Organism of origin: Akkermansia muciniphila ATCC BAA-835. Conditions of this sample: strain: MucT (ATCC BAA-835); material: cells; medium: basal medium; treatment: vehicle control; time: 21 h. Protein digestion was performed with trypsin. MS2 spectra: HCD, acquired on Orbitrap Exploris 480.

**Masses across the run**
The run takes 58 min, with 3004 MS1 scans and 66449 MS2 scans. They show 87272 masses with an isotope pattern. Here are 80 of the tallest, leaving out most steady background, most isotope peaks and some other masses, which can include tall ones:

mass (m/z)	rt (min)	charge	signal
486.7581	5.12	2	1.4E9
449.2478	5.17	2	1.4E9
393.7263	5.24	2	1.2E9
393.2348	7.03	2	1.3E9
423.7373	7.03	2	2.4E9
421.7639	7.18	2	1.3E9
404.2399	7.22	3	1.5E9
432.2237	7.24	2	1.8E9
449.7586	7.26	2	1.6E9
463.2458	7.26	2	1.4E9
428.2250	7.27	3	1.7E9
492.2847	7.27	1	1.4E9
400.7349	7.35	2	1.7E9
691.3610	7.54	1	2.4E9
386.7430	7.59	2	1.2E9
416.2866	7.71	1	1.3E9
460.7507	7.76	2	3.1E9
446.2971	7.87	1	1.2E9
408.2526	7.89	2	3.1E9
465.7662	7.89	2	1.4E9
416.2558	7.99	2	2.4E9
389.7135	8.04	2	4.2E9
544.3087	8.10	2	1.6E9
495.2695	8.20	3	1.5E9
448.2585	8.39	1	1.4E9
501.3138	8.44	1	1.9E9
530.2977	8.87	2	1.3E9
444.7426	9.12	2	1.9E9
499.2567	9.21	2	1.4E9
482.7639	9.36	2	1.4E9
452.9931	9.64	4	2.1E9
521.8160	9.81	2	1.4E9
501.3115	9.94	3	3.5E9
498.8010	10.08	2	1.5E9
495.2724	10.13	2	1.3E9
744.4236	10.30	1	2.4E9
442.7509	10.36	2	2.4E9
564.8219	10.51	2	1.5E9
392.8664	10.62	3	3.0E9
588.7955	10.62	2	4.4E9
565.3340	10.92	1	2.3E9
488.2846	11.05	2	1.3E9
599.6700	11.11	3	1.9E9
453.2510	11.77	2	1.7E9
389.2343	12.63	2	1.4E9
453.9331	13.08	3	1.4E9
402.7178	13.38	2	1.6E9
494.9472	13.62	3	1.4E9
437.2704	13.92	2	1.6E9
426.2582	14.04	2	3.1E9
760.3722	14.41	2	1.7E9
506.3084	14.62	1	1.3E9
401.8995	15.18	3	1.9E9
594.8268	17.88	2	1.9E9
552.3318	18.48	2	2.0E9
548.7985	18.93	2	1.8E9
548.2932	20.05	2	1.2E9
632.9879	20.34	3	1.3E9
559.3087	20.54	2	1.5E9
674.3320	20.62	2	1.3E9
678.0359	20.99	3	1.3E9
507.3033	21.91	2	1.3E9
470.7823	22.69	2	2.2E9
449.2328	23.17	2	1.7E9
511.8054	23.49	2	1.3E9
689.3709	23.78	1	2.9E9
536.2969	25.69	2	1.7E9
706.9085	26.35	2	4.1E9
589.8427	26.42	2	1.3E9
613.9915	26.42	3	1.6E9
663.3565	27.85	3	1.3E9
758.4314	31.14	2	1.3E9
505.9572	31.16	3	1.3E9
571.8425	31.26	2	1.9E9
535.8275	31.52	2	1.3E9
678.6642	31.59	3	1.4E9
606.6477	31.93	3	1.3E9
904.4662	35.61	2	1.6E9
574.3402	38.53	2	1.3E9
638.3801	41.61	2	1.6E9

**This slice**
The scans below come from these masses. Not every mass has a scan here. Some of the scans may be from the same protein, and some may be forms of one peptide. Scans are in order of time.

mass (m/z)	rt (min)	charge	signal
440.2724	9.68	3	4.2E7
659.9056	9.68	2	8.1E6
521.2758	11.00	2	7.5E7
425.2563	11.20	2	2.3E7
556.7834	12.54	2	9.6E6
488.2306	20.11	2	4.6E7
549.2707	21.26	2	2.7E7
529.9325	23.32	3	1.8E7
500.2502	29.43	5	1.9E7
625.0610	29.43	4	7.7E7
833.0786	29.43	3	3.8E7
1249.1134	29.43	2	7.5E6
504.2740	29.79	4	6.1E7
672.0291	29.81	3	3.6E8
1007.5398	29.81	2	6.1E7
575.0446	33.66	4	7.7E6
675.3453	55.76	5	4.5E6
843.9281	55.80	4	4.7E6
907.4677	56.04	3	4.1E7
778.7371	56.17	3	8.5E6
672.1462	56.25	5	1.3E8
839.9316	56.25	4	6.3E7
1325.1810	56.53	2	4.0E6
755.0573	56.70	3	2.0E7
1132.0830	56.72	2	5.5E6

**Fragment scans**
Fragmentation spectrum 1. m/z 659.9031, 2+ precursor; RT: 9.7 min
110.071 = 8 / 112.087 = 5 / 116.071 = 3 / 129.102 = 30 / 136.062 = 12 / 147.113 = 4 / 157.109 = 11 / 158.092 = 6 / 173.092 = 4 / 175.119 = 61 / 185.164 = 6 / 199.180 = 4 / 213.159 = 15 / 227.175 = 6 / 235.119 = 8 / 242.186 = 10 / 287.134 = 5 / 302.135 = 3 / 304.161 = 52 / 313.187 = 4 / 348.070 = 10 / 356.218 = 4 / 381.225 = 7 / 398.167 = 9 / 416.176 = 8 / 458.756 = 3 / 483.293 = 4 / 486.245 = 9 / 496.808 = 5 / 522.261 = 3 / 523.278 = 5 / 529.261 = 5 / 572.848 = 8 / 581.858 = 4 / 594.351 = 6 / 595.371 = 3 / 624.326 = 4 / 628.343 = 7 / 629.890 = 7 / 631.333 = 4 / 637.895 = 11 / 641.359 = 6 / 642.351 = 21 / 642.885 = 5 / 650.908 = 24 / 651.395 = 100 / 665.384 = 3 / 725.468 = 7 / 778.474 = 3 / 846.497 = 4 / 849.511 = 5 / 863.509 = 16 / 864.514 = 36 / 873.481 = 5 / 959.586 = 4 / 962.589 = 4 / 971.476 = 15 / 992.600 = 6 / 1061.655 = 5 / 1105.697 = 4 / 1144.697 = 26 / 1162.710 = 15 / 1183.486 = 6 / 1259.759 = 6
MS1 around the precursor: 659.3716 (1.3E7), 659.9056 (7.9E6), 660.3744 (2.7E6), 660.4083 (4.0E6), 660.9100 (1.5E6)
Explained peaks: 175.119 (y1); 594.351 (y5); 665.384 (y6); 778.474 (y7); 849.511 (y8); 962.589 (y9); 1061.655 (y10); 1162.710 (y11); 581.858 (y11^2); 725.468 (b7); 959.586 (b9); 1144.697 (b11); 572.848 (b11^2); 157.109 (y1-H2O); 158.092 (y1-NH3); 381.225 (y7-NH3^2); 650.908 (parent-H2O^2); 651.395 (parent-NH3^2); 185.164 (internal-VI-CO); 213.159 (internal-VI); 235.119 (internal-PH); 110.071 (imm(H)); 112.087 (imm(R-NH3))
Matches:
1. RTVIALAPHGKR (prob. 90%)
From: Transcriptional regulator, MarR family with acetyltransferase activity (Amuc_0834, B2UQD2)

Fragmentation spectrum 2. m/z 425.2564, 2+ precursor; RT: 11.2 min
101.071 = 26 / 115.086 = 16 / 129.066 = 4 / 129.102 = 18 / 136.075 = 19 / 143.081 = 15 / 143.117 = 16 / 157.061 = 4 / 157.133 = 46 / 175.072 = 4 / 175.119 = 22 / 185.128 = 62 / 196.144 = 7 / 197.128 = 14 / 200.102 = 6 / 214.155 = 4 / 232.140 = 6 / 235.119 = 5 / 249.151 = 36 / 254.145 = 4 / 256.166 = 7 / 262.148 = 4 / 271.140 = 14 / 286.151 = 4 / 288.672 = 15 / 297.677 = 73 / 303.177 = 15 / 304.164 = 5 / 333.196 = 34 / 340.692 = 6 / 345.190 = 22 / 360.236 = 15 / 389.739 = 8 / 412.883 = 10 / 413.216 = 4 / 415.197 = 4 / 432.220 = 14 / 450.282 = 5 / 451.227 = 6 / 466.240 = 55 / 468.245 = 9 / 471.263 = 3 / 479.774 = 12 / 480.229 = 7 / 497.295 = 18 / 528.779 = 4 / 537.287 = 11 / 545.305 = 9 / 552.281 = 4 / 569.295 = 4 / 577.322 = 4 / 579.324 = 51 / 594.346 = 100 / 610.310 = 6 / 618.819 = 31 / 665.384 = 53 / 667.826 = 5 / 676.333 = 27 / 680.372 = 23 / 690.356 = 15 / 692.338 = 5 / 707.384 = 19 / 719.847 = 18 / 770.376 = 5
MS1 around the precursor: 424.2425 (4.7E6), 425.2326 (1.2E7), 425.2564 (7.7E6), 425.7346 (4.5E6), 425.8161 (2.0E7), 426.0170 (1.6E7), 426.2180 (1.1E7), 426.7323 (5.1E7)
Relative to scan 1, this peptide measures about 469.29 Da lighter. Recurring here: that scan's y1, y5 and y6.
Explained peaks: 175.119 (y1); 360.236 (y3); 497.295 (y4); 249.151 (y4^2); 594.346 (y5); 297.677 (y5^2); 665.384 (y6); 333.196 (y6^2); 389.739 (y7^2); 185.128 (b2); 256.166 (b3); 577.322 (y5-NH3); 157.133 (a2); 235.119 (internal-PH)
Matches:
1. ALAPHGKR (prob. 99%)
From: Transcriptional regulator, MarR family with acetyltransferase activity (Amuc_0834, B2UQD2)

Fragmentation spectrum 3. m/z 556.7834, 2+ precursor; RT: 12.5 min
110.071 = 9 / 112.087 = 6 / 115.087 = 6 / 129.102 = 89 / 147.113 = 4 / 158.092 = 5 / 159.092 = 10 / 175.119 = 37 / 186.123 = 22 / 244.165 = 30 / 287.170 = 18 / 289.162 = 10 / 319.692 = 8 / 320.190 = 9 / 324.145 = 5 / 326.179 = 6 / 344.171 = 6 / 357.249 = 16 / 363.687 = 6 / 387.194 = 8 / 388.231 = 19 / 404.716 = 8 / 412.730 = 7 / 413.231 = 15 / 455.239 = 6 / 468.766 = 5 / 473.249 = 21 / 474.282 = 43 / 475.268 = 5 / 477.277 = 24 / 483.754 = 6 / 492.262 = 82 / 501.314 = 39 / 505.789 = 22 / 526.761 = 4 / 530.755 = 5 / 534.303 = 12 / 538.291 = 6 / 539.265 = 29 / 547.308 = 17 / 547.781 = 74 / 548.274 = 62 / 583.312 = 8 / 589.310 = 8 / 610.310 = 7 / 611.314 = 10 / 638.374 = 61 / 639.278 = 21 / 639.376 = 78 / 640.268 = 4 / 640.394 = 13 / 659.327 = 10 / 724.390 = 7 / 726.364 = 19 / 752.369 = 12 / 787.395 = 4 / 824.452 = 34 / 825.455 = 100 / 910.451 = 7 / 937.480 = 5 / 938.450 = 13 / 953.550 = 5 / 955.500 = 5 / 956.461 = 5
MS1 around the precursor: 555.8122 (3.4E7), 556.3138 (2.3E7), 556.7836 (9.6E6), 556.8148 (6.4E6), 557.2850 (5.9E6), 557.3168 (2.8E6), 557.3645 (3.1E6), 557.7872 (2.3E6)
Explained peaks: 175.119 (y1); 474.282 (y3); 589.310 (y4); 726.364 (y5); 363.687 (y5^2); 492.262 (y7^2); 387.194 (b3); 639.278 (b5); 752.369 (b6); 938.450 (b7); 158.092 (y1-NH3); 344.171 (y2-NH3); 483.754 (y7-NH3^2); 910.451 (a7); 547.781 (parent-H2O^2); 548.274 (parent-NH3^2); 110.071 (imm(H)); 112.087 (imm(R-NH3)); 159.092 (imm(W))
Matches:
1. ETRHDLWR (prob. 99%)
From: Transcriptional regulator, MarR family with acetyltransferase activity (Amuc_0834, B2UQD2)
Probably mixed in: TGKWHLVNR/2 at m/z 555.81, with 287.170 (b3); 289.162 (y2); 388.231 (y3); 473.249 (b4); 501.314 (y4); 610.310 (b5); 638.374 (y5); 824.452 (y6)

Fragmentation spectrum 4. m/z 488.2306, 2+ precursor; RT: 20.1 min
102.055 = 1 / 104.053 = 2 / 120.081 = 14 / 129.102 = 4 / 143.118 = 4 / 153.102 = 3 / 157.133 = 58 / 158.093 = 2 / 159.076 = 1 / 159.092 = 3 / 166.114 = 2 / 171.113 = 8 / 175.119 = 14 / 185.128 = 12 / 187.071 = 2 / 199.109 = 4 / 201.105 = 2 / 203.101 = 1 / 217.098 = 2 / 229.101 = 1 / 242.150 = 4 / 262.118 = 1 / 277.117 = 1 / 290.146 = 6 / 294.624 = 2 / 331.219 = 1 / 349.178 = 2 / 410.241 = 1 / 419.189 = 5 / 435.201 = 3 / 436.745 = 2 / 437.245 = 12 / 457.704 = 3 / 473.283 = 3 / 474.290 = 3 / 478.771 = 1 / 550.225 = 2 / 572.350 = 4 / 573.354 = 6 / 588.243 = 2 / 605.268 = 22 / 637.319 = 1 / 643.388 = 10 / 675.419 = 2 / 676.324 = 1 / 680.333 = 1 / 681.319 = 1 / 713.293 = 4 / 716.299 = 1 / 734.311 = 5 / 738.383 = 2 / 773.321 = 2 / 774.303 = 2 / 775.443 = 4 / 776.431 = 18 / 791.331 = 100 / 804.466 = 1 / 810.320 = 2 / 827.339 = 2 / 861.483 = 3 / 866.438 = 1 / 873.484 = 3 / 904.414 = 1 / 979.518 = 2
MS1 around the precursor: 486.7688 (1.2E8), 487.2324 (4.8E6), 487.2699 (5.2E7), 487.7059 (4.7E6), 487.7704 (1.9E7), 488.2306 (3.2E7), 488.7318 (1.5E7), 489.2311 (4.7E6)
Explained peaks: 175.119 (y1); 290.146 (y2); 419.189 (y3); 605.268 (y4); 734.311 (y5); 791.331 (y6); 904.414 (y7); 185.128 (b2); 242.150 (b3); 158.093 (y1-NH3); 588.243 (y4-NH3); 294.624 (y4-NH3^2); 716.299 (y5-H2O); 773.321 (y6-H2O); 774.303 (y6-NH3); 157.133 (a2); 143.118 (internal-IG-CO); 159.076 (internal-GE-CO); 171.113 (internal-IG); 187.071 (internal-GE); 102.055 (imm(E)); 159.092 (imm(W))
Matches:
1. AIGEWEDR (prob. 99%)
From: Transcriptional regulator, MarR family with acetyltransferase activity (Amuc_0834, B2UQD2)
Probably mixed in: FNYDMER/2 at m/z 487.71, with 262.118 (b2); 435.201 (y3); 550.225 (y4); 713.293 (y5); 827.339 (y6)

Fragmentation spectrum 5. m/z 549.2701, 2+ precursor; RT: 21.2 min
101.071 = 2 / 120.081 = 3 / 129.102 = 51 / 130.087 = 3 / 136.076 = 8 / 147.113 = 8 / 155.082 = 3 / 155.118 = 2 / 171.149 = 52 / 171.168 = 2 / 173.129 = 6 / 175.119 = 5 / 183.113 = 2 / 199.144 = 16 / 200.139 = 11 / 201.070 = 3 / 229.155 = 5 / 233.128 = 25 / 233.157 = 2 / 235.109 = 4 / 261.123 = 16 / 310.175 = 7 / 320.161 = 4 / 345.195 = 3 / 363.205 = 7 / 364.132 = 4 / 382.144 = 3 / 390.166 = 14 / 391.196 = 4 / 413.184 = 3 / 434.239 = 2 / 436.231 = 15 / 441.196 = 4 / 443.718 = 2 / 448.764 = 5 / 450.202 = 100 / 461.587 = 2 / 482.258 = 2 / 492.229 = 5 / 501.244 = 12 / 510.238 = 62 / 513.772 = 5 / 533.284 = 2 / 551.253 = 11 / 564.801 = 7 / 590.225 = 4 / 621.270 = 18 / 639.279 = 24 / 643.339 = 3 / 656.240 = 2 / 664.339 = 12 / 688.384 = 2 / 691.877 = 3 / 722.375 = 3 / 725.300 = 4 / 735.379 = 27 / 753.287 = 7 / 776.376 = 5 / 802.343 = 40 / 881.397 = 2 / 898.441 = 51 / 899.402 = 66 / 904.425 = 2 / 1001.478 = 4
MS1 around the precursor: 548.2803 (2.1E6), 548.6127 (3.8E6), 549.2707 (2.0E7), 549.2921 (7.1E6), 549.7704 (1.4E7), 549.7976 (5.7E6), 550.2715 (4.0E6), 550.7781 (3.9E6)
Explained peaks: 147.113 (y1); 310.175 (y2); 413.184 (y3); 510.238 (y4); 639.279 (y5); 802.343 (y6); 899.402 (y7); 450.202 (y7^2); 199.144 (b2); 129.102 (y1-H2O); 130.087 (y1-NH3); 492.229 (y4-H2O); 621.270 (y5-H2O); 441.196 (y7-H2O^2); 171.149 (a2); 201.070 (internal-PC); 233.128 (internal-PY-CO); 261.123 (internal-PY); 364.132 (internal-PCY); 390.166 (internal-PYE); 590.225 (internal-PYEPC); 753.287 (internal-PYEPCY); 136.076 (imm(Y))
Matches:
1. VVPYEPCYK (prob. 99%)
From: Transcriptional regulator, MarR family with acetyltransferase activity (Amuc_0834, B2UQD2)

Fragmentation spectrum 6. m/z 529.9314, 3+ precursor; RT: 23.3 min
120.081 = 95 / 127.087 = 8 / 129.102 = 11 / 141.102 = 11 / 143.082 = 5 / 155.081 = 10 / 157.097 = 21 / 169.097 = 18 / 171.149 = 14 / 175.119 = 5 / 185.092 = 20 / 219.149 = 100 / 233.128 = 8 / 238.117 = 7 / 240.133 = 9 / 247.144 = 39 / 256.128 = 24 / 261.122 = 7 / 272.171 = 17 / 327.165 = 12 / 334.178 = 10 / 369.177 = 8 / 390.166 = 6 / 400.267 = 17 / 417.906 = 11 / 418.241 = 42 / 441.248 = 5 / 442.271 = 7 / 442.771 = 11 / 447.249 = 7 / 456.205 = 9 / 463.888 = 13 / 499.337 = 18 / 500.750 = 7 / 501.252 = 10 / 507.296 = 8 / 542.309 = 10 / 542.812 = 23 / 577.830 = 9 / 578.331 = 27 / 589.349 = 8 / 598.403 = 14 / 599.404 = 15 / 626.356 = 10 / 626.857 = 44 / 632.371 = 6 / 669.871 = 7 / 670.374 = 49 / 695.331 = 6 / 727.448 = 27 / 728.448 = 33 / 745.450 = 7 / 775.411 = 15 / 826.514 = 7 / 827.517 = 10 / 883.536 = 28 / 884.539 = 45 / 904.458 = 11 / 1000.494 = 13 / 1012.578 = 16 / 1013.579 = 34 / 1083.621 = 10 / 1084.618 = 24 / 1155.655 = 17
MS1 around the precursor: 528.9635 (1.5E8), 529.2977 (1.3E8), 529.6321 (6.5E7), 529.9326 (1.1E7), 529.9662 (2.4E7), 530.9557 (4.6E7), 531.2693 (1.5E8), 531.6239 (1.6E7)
Explained peaks: 1000.494 (y8); 500.750 (y8^2); 695.331 (y11^2); 463.888 (y11^3); 129.102 (y1-H2O); 441.248 (b4-H2O); 171.149 (a2); 120.081 (imm(F))
Matches:
1. VVPYEPCYKNTFK (prob. 60%)
From: Transcriptional regulator, MarR family with acetyltransferase activity (Amuc_0834, B2UQD2), if the peptide is right
Probably mixed in: FVSPAAEGVEVVKPR/3 at m/z 528.96, with 175.119 (y1); 247.144 (b2); 272.171 (y2); 334.178 (b3); 400.267 (y3); 499.337 (y4); 598.403 (y5); 727.448 (y6); 826.514 (y7); 883.536 (y8); 1012.578 (y9); 1083.621 (y10)

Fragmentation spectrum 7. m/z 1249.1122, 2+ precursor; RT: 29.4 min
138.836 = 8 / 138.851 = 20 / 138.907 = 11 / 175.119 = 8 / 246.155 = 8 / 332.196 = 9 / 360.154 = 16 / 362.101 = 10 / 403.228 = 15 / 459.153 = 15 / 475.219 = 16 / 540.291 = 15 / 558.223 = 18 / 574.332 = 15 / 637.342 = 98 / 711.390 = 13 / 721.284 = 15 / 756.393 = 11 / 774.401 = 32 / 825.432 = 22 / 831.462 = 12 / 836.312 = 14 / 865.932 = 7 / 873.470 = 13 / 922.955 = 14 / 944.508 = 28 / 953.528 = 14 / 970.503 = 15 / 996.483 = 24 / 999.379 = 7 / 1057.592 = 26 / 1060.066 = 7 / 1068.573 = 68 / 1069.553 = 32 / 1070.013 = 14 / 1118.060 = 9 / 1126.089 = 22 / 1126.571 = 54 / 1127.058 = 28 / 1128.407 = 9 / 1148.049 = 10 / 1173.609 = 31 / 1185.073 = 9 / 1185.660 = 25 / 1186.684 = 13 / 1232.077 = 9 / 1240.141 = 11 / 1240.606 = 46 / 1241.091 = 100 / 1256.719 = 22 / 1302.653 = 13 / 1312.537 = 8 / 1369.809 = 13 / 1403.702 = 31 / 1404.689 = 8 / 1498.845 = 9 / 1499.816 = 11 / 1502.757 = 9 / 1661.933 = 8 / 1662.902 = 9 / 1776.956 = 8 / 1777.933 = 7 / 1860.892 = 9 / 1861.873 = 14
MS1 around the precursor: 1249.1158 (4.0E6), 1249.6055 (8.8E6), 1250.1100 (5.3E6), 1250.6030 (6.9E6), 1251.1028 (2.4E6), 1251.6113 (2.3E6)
Explained peaks: 332.196 (y3); 403.228 (y4); 540.291 (y5); 637.342 (y6); 774.401 (y7); 873.470 (y8); 944.508 (y9); 1057.592 (y10); 1256.719 (y12); 1369.809 (y13); 1498.845 (y14); 1661.933 (y15); 831.462 (y15^2); 1776.956 (y16); 970.503 (y17^2); 1068.573 (y19^2); 1126.089 (y20^2); 362.101 (b3); 459.153 (b4); 558.223 (b5); 721.284 (b6); 836.312 (b7); 999.379 (b8); 1128.407 (b9); 1312.537 (b11); 1860.892 (b16); 1060.066 (y19-NH3^2); 1240.606 (parent-NH3^2); 475.219 (internal-DPVY)
Matches:
1. MDDPVYDYELAKLAVHPHAQGK (prob. 99%)
From: Transcriptional regulator, MarR family with acetyltransferase activity (Amuc_0834, B2UQD2)

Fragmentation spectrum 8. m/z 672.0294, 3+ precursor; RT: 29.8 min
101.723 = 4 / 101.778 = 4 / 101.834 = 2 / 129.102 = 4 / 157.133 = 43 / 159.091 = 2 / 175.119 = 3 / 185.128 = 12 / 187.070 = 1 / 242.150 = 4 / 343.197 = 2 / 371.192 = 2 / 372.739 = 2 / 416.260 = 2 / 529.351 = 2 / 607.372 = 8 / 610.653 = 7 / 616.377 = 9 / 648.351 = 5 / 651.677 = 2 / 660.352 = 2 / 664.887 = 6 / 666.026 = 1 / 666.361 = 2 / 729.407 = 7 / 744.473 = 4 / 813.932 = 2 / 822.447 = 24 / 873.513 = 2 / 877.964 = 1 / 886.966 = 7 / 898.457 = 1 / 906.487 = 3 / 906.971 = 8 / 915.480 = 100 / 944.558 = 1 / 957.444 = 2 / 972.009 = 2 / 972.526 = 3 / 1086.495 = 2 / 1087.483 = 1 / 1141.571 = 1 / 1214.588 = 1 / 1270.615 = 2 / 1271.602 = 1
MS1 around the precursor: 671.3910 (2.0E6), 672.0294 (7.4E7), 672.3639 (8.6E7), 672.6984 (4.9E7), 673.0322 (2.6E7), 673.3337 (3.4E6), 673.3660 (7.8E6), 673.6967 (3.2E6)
Relative to scan 4, this peptide measures about 1038.62 Da heavier. Shared peaks include scan 4's b2, b3 and y1.
Explained peaks: 175.119 (y1); 416.260 (y3); 529.351 (y4); 616.377 (y5); 744.473 (y6); 372.739 (y6^2); 873.513 (y7); 944.558 (y8); 607.372 (y10^2); 664.887 (y11^2); 729.407 (y12^2); 822.447 (y13^2); 886.966 (y14^2); 915.480 (y15^2); 610.653 (y15^3); 648.351 (y16^3); 185.128 (b2); 242.150 (b3); 371.192 (b4); 957.444 (b8); 1141.571 (b10); 1270.615 (b11); 813.932 (y13-NH3^2); 877.964 (y14-H2O^2); 906.971 (y15-NH3^2); 157.133 (a2); 343.197 (a4); 666.026 (parent-H2O^3); 187.070 (internal-GE); 159.091 (imm(W)); 666.361 (parent-H2O^3+i)
Matches:
1. AIGEWEDRLAEKSLLQR (prob. 99%)
From: Transcriptional regulator, MarR family with acetyltransferase activity (Amuc_0834, B2UQD2)

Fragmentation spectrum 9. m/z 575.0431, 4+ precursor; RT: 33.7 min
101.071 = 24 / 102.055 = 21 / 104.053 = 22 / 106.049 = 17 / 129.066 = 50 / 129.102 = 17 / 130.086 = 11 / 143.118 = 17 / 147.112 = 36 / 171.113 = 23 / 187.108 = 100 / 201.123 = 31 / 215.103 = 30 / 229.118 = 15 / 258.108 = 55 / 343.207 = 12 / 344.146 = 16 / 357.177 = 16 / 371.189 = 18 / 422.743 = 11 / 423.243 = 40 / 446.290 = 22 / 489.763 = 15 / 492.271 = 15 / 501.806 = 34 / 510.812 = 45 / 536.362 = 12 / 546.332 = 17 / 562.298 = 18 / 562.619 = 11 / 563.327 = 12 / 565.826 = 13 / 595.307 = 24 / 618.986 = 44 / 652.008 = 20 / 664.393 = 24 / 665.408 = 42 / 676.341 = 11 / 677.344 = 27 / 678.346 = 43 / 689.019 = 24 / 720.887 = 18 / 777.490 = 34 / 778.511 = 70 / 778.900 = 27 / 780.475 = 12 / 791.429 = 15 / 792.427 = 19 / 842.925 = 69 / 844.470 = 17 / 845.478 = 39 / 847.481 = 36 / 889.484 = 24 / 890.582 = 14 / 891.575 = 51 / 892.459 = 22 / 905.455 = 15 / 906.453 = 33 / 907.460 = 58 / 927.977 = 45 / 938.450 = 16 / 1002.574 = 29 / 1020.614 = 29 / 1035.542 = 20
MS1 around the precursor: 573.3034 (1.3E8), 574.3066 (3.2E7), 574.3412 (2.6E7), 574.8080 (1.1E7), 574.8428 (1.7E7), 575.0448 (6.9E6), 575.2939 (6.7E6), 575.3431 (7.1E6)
Explained peaks: 720.887 (y11^2); 842.925 (y13^2); 892.459 (y14^2); 595.307 (y14^3); 927.977 (y15^2); 618.986 (y15^3); 652.008 (y16^3); 215.103 (b2); 344.146 (b3); 187.108 (a2); 102.055 (imm(E))
Matches:
1. DVEVAVEDISKETRHDLWR (prob. 90%)
From: Transcriptional regulator, MarR family with acetyltransferase activity (Amuc_0834, B2UQD2)

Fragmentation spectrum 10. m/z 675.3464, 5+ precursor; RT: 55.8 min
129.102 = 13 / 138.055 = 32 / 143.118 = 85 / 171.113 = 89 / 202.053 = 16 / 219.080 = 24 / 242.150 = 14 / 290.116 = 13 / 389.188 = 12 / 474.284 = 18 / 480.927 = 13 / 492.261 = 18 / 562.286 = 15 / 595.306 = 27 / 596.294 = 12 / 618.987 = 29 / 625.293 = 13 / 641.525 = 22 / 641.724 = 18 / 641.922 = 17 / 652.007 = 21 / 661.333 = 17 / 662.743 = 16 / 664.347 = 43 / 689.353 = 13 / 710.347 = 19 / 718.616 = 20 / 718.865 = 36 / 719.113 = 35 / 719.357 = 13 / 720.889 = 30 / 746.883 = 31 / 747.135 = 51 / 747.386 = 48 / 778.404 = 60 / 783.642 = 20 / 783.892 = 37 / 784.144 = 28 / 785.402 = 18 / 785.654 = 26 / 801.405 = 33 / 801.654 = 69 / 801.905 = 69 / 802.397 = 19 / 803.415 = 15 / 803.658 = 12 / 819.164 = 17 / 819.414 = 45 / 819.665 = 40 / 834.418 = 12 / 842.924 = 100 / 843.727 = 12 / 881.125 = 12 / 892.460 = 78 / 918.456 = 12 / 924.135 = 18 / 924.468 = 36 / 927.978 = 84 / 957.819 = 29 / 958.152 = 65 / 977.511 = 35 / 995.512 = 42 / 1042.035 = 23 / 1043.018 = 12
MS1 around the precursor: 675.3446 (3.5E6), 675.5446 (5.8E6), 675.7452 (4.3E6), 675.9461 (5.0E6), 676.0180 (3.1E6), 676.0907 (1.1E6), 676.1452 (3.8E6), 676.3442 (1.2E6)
Compared with scan 9, this peptide measures about 1075.55 Da heavier. Recurring here: that scan's y11^2, y13^2, y14^2, y14^3, y15^2, y15^3 and y16^3.
Explained peaks: 474.284 (y3); 492.261 (y7^2); 664.347 (y10^2); 720.889 (y11^2); 480.927 (y11^3); 778.404 (y12^2); 842.924 (y13^2); 562.286 (y13^3); 892.460 (y14^2); 595.306 (y14^3); 927.978 (y15^2); 618.987 (y15^3); 977.511 (y16^2); 652.007 (y16^3); 1042.035 (y17^2); 881.125 (y22^3); 924.135 (y23^3); 957.819 (y24^3); 995.512 (y25^3); 171.113 (b2); 242.150 (b3); 389.188 (b4); 596.294 (b11^2); 710.347 (b13^2); 834.418 (y13-NH3^2); 143.118 (a2); 219.080 (internal-AM(+15.99)); 290.116 (internal-AAM(+15.99)); 924.468 (y23^3+i); 958.152 (y24^3+i)
Matches:
1. VAAM(+15.99)LTELCKDVEVAVEDISKETRHDLWR (prob. 99%)
From: Transcriptional regulator, MarR family with acetyltransferase activity (Amuc_0834, B2UQD2)

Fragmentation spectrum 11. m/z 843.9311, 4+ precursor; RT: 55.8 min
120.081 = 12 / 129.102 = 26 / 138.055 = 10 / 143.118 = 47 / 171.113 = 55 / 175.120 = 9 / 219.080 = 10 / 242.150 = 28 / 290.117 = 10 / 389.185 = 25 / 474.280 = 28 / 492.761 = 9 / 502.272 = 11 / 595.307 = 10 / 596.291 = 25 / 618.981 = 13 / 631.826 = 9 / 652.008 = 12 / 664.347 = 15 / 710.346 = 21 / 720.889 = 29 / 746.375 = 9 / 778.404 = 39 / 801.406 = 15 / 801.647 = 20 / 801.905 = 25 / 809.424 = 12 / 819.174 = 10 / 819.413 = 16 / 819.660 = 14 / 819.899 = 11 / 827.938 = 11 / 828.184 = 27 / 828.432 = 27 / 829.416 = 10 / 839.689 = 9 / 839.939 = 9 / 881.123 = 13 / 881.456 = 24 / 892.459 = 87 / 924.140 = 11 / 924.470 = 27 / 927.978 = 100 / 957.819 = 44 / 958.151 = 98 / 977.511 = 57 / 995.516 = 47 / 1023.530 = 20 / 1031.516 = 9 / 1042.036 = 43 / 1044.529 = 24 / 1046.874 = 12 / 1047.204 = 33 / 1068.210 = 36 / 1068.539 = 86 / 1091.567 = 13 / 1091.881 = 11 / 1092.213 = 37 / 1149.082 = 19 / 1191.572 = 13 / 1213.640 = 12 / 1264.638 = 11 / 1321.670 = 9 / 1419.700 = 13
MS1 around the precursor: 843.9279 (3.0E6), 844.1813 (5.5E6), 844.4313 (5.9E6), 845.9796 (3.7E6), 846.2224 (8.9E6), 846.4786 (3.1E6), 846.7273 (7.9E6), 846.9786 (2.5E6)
The same neutral mass as scan 10, at another charge and at about the same time. The peaks in common include that scan's y15^3, y16^2, y16^3, y17^2, y22^3, y23^3, y24^3 and y25^3.
Explained peaks: 175.120 (y1); 474.280 (y3); 664.347 (y10^2); 720.889 (y11^2); 778.404 (y12^2); 892.459 (y14^2); 595.307 (y14^3); 927.978 (y15^2); 618.981 (y15^3); 977.511 (y16^2); 652.008 (y16^3); 1042.036 (y17^2); 1091.567 (y18^2); 1149.082 (y19^2); 1264.638 (y21^2); 881.123 (y22^3); 924.140 (y23^3); 957.819 (y24^3); 995.516 (y25^3); 1044.529 (y26^3); 1068.210 (y27^3); 801.406 (y27^4); 1091.881 (y28^3); 171.113 (b2); 242.150 (b3); 389.185 (b4); 502.272 (b5); 1191.572 (b11); 596.291 (b11^2); 1419.700 (b13); 710.346 (b13^2); 143.118 (a2); 219.080 (internal-AM(+15.99)); 290.117 (internal-AAM(+15.99)); 881.456 (y22^3+i); 924.470 (y23^3+i); 958.151 (y24^3+i); 1068.539 (y27^3+i); 1092.213 (y28^3+i)
Matches:
1. VAAM(+15.99)LTELCKDVEVAVEDISKETRHDLWR (prob. 99%)
From: Transcriptional regulator, MarR family with acetyltransferase activity (Amuc_0834, B2UQD2)

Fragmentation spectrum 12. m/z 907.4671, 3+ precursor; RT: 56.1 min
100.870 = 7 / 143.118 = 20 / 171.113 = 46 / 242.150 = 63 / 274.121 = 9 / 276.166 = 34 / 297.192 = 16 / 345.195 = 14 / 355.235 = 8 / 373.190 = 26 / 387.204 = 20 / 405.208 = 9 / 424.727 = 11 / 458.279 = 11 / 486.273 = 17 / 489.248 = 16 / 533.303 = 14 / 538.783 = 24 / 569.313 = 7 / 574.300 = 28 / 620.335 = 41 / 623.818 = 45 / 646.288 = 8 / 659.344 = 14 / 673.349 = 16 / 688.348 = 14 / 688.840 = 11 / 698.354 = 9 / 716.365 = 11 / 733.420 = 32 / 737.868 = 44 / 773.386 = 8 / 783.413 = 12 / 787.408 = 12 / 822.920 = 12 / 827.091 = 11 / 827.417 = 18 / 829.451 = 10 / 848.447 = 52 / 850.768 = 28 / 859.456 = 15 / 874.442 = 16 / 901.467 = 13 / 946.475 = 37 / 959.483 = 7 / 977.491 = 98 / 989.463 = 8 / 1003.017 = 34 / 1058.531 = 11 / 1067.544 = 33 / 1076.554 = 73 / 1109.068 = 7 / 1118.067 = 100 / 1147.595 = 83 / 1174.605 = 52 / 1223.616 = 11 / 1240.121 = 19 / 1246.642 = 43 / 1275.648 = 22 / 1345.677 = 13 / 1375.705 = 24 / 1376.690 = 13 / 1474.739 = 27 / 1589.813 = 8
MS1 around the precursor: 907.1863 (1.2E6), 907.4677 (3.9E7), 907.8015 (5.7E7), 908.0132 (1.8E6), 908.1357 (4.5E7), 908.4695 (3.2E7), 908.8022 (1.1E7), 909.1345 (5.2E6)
Relative to scan 11, this peptide measures about 652.32 Da lighter. Shared peaks include that scan's b2 and b3. Shifted by that mass, divided by the ion's charge: scan 11's y27^3 to 850.768 (y22^3 here), y28^3 to 874.442 (y23^3 here).
Explained peaks: 276.166 (y2); 405.208 (y3); 533.303 (y4); 620.335 (y5); 733.420 (y6); 848.447 (y7); 424.727 (y7^2); 977.491 (y8); 489.248 (y8^2); 1076.554 (y9); 538.783 (y9^2); 1147.595 (y10); 574.300 (y10^2); 1375.705 (y12); 1589.813 (y14); 859.456 (y15^2); 946.475 (y16^2); 1003.017 (y17^2); 1067.544 (y18^2); 1118.067 (y19^2); 1174.605 (y20^2); 1240.121 (y21^2); 1275.648 (y22^2); 850.768 (y22^3); 874.442 (y23^3); 171.113 (b2); 242.150 (b3); 373.190 (b4); 486.273 (b5); 716.365 (b7); 829.451 (b8); 623.818 (b11^2); 1345.677 (b12); 673.349 (b12^2); 1474.739 (b13); 737.868 (b13^2); 787.408 (b14^2); 822.920 (b15^2); 959.483 (y8-H2O); 569.313 (b6-H2O); 698.354 (b7-H2O); 143.118 (a2); 345.195 (a4); 458.279 (a5); 901.467 (parent-H2O^3); 274.121 (internal-AAM); 387.204 (internal-AAML)
Matches:
1. VAAMLTELC(+71.04)KDVEVAVEDISKETR (prob. 90%)
From: Transcriptional regulator, MarR family with acetyltransferase activity (Amuc_0834, B2UQD2)

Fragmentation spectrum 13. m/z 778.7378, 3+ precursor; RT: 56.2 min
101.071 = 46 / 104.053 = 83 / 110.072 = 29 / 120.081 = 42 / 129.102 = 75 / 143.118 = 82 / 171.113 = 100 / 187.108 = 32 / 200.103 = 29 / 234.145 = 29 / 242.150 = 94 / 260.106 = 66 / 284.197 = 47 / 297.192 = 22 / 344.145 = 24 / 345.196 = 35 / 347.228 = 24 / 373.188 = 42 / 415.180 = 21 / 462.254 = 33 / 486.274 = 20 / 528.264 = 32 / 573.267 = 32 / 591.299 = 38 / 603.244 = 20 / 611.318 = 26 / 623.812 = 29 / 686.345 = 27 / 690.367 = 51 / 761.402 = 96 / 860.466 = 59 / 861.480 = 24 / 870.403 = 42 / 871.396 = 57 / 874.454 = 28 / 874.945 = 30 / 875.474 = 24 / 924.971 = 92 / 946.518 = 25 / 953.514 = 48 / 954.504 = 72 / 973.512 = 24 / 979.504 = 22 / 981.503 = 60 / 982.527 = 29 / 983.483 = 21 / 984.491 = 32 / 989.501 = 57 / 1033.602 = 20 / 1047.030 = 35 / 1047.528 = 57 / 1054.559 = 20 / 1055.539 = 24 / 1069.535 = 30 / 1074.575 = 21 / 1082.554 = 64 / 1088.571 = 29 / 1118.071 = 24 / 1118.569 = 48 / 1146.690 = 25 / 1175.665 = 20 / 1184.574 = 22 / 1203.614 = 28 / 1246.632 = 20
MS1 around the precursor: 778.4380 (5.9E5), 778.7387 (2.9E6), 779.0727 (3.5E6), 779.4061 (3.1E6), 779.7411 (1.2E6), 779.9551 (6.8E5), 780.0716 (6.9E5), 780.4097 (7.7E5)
Against scan 12, this peptide measures about 386.19 Da lighter. Recurring here: that scan's b2, b3, b4, b5 and b11^2. Shifted by that mass: that scan's y5 to 234.145 (y2 here), y6 to 347.228 (y3 here), y7 to 462.254 (y4 here), y8 to 591.299 (y5 here), y9 to 690.367 (y6 here).
Explained peaks: 234.145 (y2); 347.228 (y3); 462.254 (y4); 591.299 (y5); 690.367 (y6); 761.402 (y7); 860.466 (y8); 989.501 (y9); 1088.571 (y10); 1203.614 (y11); 874.454 (y15^2); 924.971 (y16^2); 981.503 (y17^2); 1047.030 (y18^2); 1082.554 (y19^2); 1118.071 (y20^2); 171.113 (b2); 242.150 (b3); 373.188 (b4); 486.274 (b5); 1246.632 (b11); 623.812 (b11^2); 129.102 (y1-H2O); 143.118 (a2); 345.196 (a4); 344.145 (internal-DVE); 415.180 (internal-AVED); 104.053 (imm(M)); 1047.528 (y18^2+i); 1118.569 (y20^2+i)
Matches:
1. VAAMLTELC(+71.04)KDVEVAVEDISK (prob. 70%)
From: Transcriptional regulator, MarR family with acetyltransferase activity (Amuc_0834, B2UQD2), if the peptide is right

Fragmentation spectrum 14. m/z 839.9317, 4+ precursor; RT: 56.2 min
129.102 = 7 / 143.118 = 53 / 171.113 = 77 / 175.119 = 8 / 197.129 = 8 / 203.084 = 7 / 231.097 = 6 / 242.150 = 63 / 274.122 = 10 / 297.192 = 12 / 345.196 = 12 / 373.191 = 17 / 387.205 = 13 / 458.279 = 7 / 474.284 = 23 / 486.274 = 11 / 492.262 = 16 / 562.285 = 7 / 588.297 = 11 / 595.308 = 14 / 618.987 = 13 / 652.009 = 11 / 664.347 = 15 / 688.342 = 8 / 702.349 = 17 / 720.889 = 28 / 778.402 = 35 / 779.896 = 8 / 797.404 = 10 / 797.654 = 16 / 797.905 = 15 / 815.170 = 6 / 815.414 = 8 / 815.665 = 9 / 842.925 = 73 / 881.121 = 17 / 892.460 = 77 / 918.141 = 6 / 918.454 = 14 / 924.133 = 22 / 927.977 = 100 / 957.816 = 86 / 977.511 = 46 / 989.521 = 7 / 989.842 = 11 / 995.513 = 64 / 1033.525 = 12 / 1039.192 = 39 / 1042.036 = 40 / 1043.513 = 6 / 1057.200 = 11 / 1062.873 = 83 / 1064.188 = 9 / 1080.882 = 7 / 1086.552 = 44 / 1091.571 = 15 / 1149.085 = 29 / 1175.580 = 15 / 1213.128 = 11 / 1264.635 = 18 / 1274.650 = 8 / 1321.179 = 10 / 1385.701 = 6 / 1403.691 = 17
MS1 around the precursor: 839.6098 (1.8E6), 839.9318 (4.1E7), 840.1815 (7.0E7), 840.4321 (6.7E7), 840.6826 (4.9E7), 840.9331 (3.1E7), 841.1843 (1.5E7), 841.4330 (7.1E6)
Against scan 11, the neutral mass is about 16.00 Da lighter. The peaks in common include scan 11's y17^2, y18^2, y19^2, y21^2, y22^3, y23^3, y24^3 and y25^3. Moved by the same mass, divided by the ion's charge: that scan's b4 to 373.191, b5 to 486.274, b11 to 1175.580, b11^2 to 588.297, b13 to 1403.691.
Explained peaks: 175.119 (y1); 474.284 (y3); 492.262 (y7^2); 664.347 (y10^2); 720.889 (y11^2); 778.402 (y12^2); 842.925 (y13^2); 562.285 (y13^3); 892.460 (y14^2); 595.308 (y14^3); 927.977 (y15^2); 618.987 (y15^3); 977.511 (y16^2); 652.009 (y16^3); 1042.036 (y17^2); 1091.571 (y18^2); 1149.085 (y19^2); 1213.128 (y20^2); 1264.635 (y21^2); 1321.179 (y22^2); 881.121 (y22^3); 1385.701 (y23^2); 924.133 (y23^3); 957.816 (y24^3); 995.513 (y25^3); 1039.192 (y26^3); 1062.873 (y27^3); 797.404 (y27^4); 1086.552 (y28^3); 171.113 (b2); 242.150 (b3); 373.191 (b4); 486.274 (b5); 1175.580 (b11); 588.297 (b11^2); 1274.650 (b12); 1403.691 (b13); 702.349 (b13^2); 1033.525 (y17-NH3^2); 143.118 (a2); 345.196 (a4); 458.279 (a5); 203.084 (internal-AM); 231.097 (internal-TE); 274.122 (internal-AAM); 387.205 (internal-AAML); 797.654 (y27^4+i); 797.905 (y27^4+2i)
Matches:
1. VAAMLTELCKDVEVAVEDISKETRHDLWR (prob. 99%)
From: Transcriptional regulator, MarR family with acetyltransferase activity (Amuc_0834, B2UQD2)

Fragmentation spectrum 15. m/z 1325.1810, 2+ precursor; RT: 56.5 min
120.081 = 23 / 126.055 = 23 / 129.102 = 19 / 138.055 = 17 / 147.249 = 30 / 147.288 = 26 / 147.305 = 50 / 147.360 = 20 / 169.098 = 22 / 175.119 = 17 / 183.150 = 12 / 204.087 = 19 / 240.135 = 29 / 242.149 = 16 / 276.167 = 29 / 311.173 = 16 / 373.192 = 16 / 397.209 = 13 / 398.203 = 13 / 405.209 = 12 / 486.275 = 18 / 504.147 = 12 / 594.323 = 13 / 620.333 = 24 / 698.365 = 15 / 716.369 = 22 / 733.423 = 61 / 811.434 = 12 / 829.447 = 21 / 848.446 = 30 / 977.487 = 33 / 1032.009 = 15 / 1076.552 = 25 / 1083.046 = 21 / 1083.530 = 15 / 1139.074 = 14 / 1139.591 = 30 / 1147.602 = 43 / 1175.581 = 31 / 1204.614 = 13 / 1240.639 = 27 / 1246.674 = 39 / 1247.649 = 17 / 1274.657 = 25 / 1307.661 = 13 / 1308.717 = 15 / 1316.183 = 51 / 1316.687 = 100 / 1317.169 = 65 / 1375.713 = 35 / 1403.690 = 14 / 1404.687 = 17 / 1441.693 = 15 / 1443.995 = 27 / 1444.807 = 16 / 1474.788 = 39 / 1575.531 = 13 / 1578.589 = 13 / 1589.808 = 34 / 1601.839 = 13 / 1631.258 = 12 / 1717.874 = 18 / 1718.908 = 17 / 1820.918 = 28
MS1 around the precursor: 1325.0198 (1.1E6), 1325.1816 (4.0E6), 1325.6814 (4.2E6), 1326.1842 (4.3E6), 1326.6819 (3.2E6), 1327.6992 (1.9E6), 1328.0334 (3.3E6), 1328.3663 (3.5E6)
Against scan 12, this peptide measures about 71.03 Da lighter. The peaks in common include scan 12's y5, y6, y7, y8, y9, y10, y12 and y14. Shifted by that mass, divided by the ion's charge: scan 12's b12 to 1274.657, b13 to 1403.690, y18^2 to 1032.009, y20^2 to 1139.074, y21^2 to 1204.614.
Explained peaks: 175.119 (y1); 276.167 (y2); 405.209 (y3); 620.333 (y5); 733.423 (y6); 848.446 (y7); 977.487 (y8); 1076.552 (y9); 1147.602 (y10); 1246.674 (y11); 1375.713 (y12); 1474.788 (y13); 1589.808 (y14); 1717.874 (y15); 1820.918 (y16); 1032.009 (y18^2); 1139.074 (y20^2); 1204.614 (y21^2); 242.149 (b3); 373.192 (b4); 486.275 (b5); 716.369 (b7); 829.447 (b8); 1175.581 (b11); 1274.657 (b12); 1403.690 (b13); 698.365 (b7-H2O); 811.434 (b8-H2O); 1316.183 (parent-H2O^2); 1316.687 (parent-NH3^2); 1404.687 (b13+i)
Matches:
1. VAAMLTELCKDVEVAVEDISKETR (prob. 99%)
From: Transcriptional regulator, MarR family with acetyltransferase activity (Amuc_0834, B2UQD2)

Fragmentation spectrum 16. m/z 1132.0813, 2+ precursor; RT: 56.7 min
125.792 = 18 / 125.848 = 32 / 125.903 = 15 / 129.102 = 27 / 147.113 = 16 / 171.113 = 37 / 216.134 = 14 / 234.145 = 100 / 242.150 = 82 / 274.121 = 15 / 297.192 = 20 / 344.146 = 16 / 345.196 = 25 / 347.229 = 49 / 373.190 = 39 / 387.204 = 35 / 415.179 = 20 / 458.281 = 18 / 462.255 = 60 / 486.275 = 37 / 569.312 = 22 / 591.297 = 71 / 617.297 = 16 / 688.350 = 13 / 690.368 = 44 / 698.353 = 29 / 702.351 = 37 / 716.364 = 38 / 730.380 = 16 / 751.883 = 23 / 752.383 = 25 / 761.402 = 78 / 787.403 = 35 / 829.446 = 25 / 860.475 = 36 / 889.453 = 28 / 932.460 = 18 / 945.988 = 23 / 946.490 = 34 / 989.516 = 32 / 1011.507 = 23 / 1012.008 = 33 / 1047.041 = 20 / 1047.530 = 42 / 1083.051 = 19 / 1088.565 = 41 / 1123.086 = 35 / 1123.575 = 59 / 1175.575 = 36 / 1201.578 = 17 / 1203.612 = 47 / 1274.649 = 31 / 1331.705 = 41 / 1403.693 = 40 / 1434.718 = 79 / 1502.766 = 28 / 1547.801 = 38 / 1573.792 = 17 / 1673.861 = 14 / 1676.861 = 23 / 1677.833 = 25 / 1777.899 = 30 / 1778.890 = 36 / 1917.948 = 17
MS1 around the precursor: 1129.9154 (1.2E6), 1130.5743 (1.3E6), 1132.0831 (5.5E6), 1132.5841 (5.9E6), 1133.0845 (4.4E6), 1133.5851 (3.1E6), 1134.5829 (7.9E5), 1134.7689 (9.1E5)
Against scan 15, this peptide measures about 386.20 Da lighter. Recurring here: scan 15's b3, b4, b5, b7, b8, b11, b12 and b13. Shifted by that mass: scan 15's y6 to 347.229 (y3 here), y7 to 462.255 (y4 here), y8 to 591.297 (y5 here), y9 to 690.368 (y6 here), y10 to 761.402 (y7 here).
Explained peaks: 147.113 (y1); 234.145 (y2); 347.229 (y3); 462.255 (y4); 591.297 (y5); 690.368 (y6); 761.402 (y7); 860.475 (y8); 989.516 (y9); 1203.612 (y11); 1331.705 (y12); 1434.718 (y13); 1547.801 (y14); 1676.861 (y15); 1777.899 (y16); 889.453 (y16^2); 945.988 (y17^2); 1011.507 (y18^2); 1047.041 (y19^2); 171.113 (b2); 242.150 (b3); 373.190 (b4); 486.275 (b5); 716.364 (b7); 829.446 (b8); 932.460 (b9); 1175.575 (b11); 1274.649 (b12); 1403.693 (b13); 702.351 (b13^2); 1502.766 (b14); 751.883 (b14^2); 1573.792 (b15); 787.403 (b15^2); 129.102 (y1-H2O); 216.134 (y2-H2O); 569.312 (b6-H2O); 698.353 (b7-H2O); 345.196 (a4); 458.281 (a5); 1123.086 (parent-H2O^2); 1123.575 (parent-NH3^2); 274.121 (internal-AAM); 344.146 (internal-DVE); 387.204 (internal-AAML); 752.383 (b14^2+i); 946.490 (y17^2+i); 1012.008 (y18^2+i); 1778.890 (y16+i)
Matches:
1. VAAMLTELCKDVEVAVEDISK (prob. 99%)
From: Transcriptional regulator, MarR family with acetyltransferase activity (Amuc_0834, B2UQD2)

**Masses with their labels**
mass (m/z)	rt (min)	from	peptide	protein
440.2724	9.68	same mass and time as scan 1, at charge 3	RTVIALAPHGKR	Transcriptional regulator, MarR family with acetyltransferase activity (B2UQD2)
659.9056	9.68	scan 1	RTVIALAPHGKR	Transcriptional regulator, MarR family with acetyltransferase activity (B2UQD2)
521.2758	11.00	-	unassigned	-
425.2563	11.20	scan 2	ALAPHGKR	Transcriptional regulator, MarR family with acetyltransferase activity (B2UQD2)
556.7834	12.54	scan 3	ETRHDLWR	Transcriptional regulator, MarR family with acetyltransferase activity (B2UQD2)
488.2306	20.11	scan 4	AIGEWEDR	Transcriptional regulator, MarR family with acetyltransferase activity (B2UQD2)
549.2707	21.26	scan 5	VVPYEPCYK	Transcriptional regulator, MarR family with acetyltransferase activity (B2UQD2)
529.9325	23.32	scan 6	VVPYEPCYKNTFK (uncertain)	Transcriptional regulator, MarR family with acetyltransferase activity (B2UQD2), if the peptide is right
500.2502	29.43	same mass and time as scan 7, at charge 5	MDDPVYDYELAKLAVHPHAQGK	Transcriptional regulator, MarR family with acetyltransferase activity (B2UQD2)
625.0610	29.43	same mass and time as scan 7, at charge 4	MDDPVYDYELAKLAVHPHAQGK	Transcriptional regulator, MarR family with acetyltransferase activity (B2UQD2)
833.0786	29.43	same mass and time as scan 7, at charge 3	MDDPVYDYELAKLAVHPHAQGK	Transcriptional regulator, MarR family with acetyltransferase activity (B2UQD2)
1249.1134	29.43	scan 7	MDDPVYDYELAKLAVHPHAQGK	Transcriptional regulator, MarR family with acetyltransferase activity (B2UQD2)
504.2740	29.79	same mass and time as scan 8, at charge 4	AIGEWEDRLAEKSLLQR	Transcriptional regulator, MarR family with acetyltransferase activity (B2UQD2)
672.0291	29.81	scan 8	AIGEWEDRLAEKSLLQR	Transcriptional regulator, MarR family with acetyltransferase activity (B2UQD2)
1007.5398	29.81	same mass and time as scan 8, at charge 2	AIGEWEDRLAEKSLLQR	Transcriptional regulator, MarR family with acetyltransferase activity (B2UQD2)
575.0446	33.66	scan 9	DVEVAVEDISKETRHDLWR	Transcriptional regulator, MarR family with acetyltransferase activity (B2UQD2)
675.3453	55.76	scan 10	VAAM(+15.99)LTELCKDVEVAVEDISKETRHDLWR	Transcriptional regulator, MarR family with acetyltransferase activity (B2UQD2)
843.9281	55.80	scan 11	VAAM(+15.99)LTELCKDVEVAVEDISKETRHDLWR	Transcriptional regulator, MarR family with acetyltransferase activity (B2UQD2)
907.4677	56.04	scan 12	VAAMLTELC(+71.04)KDVEVAVEDISKETR	Transcriptional regulator, MarR family with acetyltransferase activity (B2UQD2)
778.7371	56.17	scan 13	VAAMLTELC(+71.04)KDVEVAVEDISK (uncertain)	Transcriptional regulator, MarR family with acetyltransferase activity (B2UQD2), if the peptide is right
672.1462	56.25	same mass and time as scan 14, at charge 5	VAAMLTELCKDVEVAVEDISKETRHDLWR	Transcriptional regulator, MarR family with acetyltransferase activity (B2UQD2)
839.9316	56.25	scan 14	VAAMLTELCKDVEVAVEDISKETRHDLWR	Transcriptional regulator, MarR family with acetyltransferase activity (B2UQD2)
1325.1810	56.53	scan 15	VAAMLTELCKDVEVAVEDISKETR	Transcriptional regulator, MarR family with acetyltransferase activity (B2UQD2)
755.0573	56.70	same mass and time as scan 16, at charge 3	VAAMLTELCKDVEVAVEDISK	Transcriptional regulator, MarR family with acetyltransferase activity (B2UQD2)
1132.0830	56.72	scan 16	VAAMLTELCKDVEVAVEDISK	Transcriptional regulator, MarR family with acetyltransferase activity (B2UQD2)

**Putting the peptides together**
- Scans 1, 2, 3, 4, 5, 7, 8, 9, 10, 11, 12, 14, 15 and 16: 11 peptides of Transcriptional regulator, MarR family with acetyltransferase activity (Amuc_0834, B2UQD2). These scans cover residues 95-152, 167-175 and 232-253 of its 318 residues. Scans 6 and 13 may belong here too.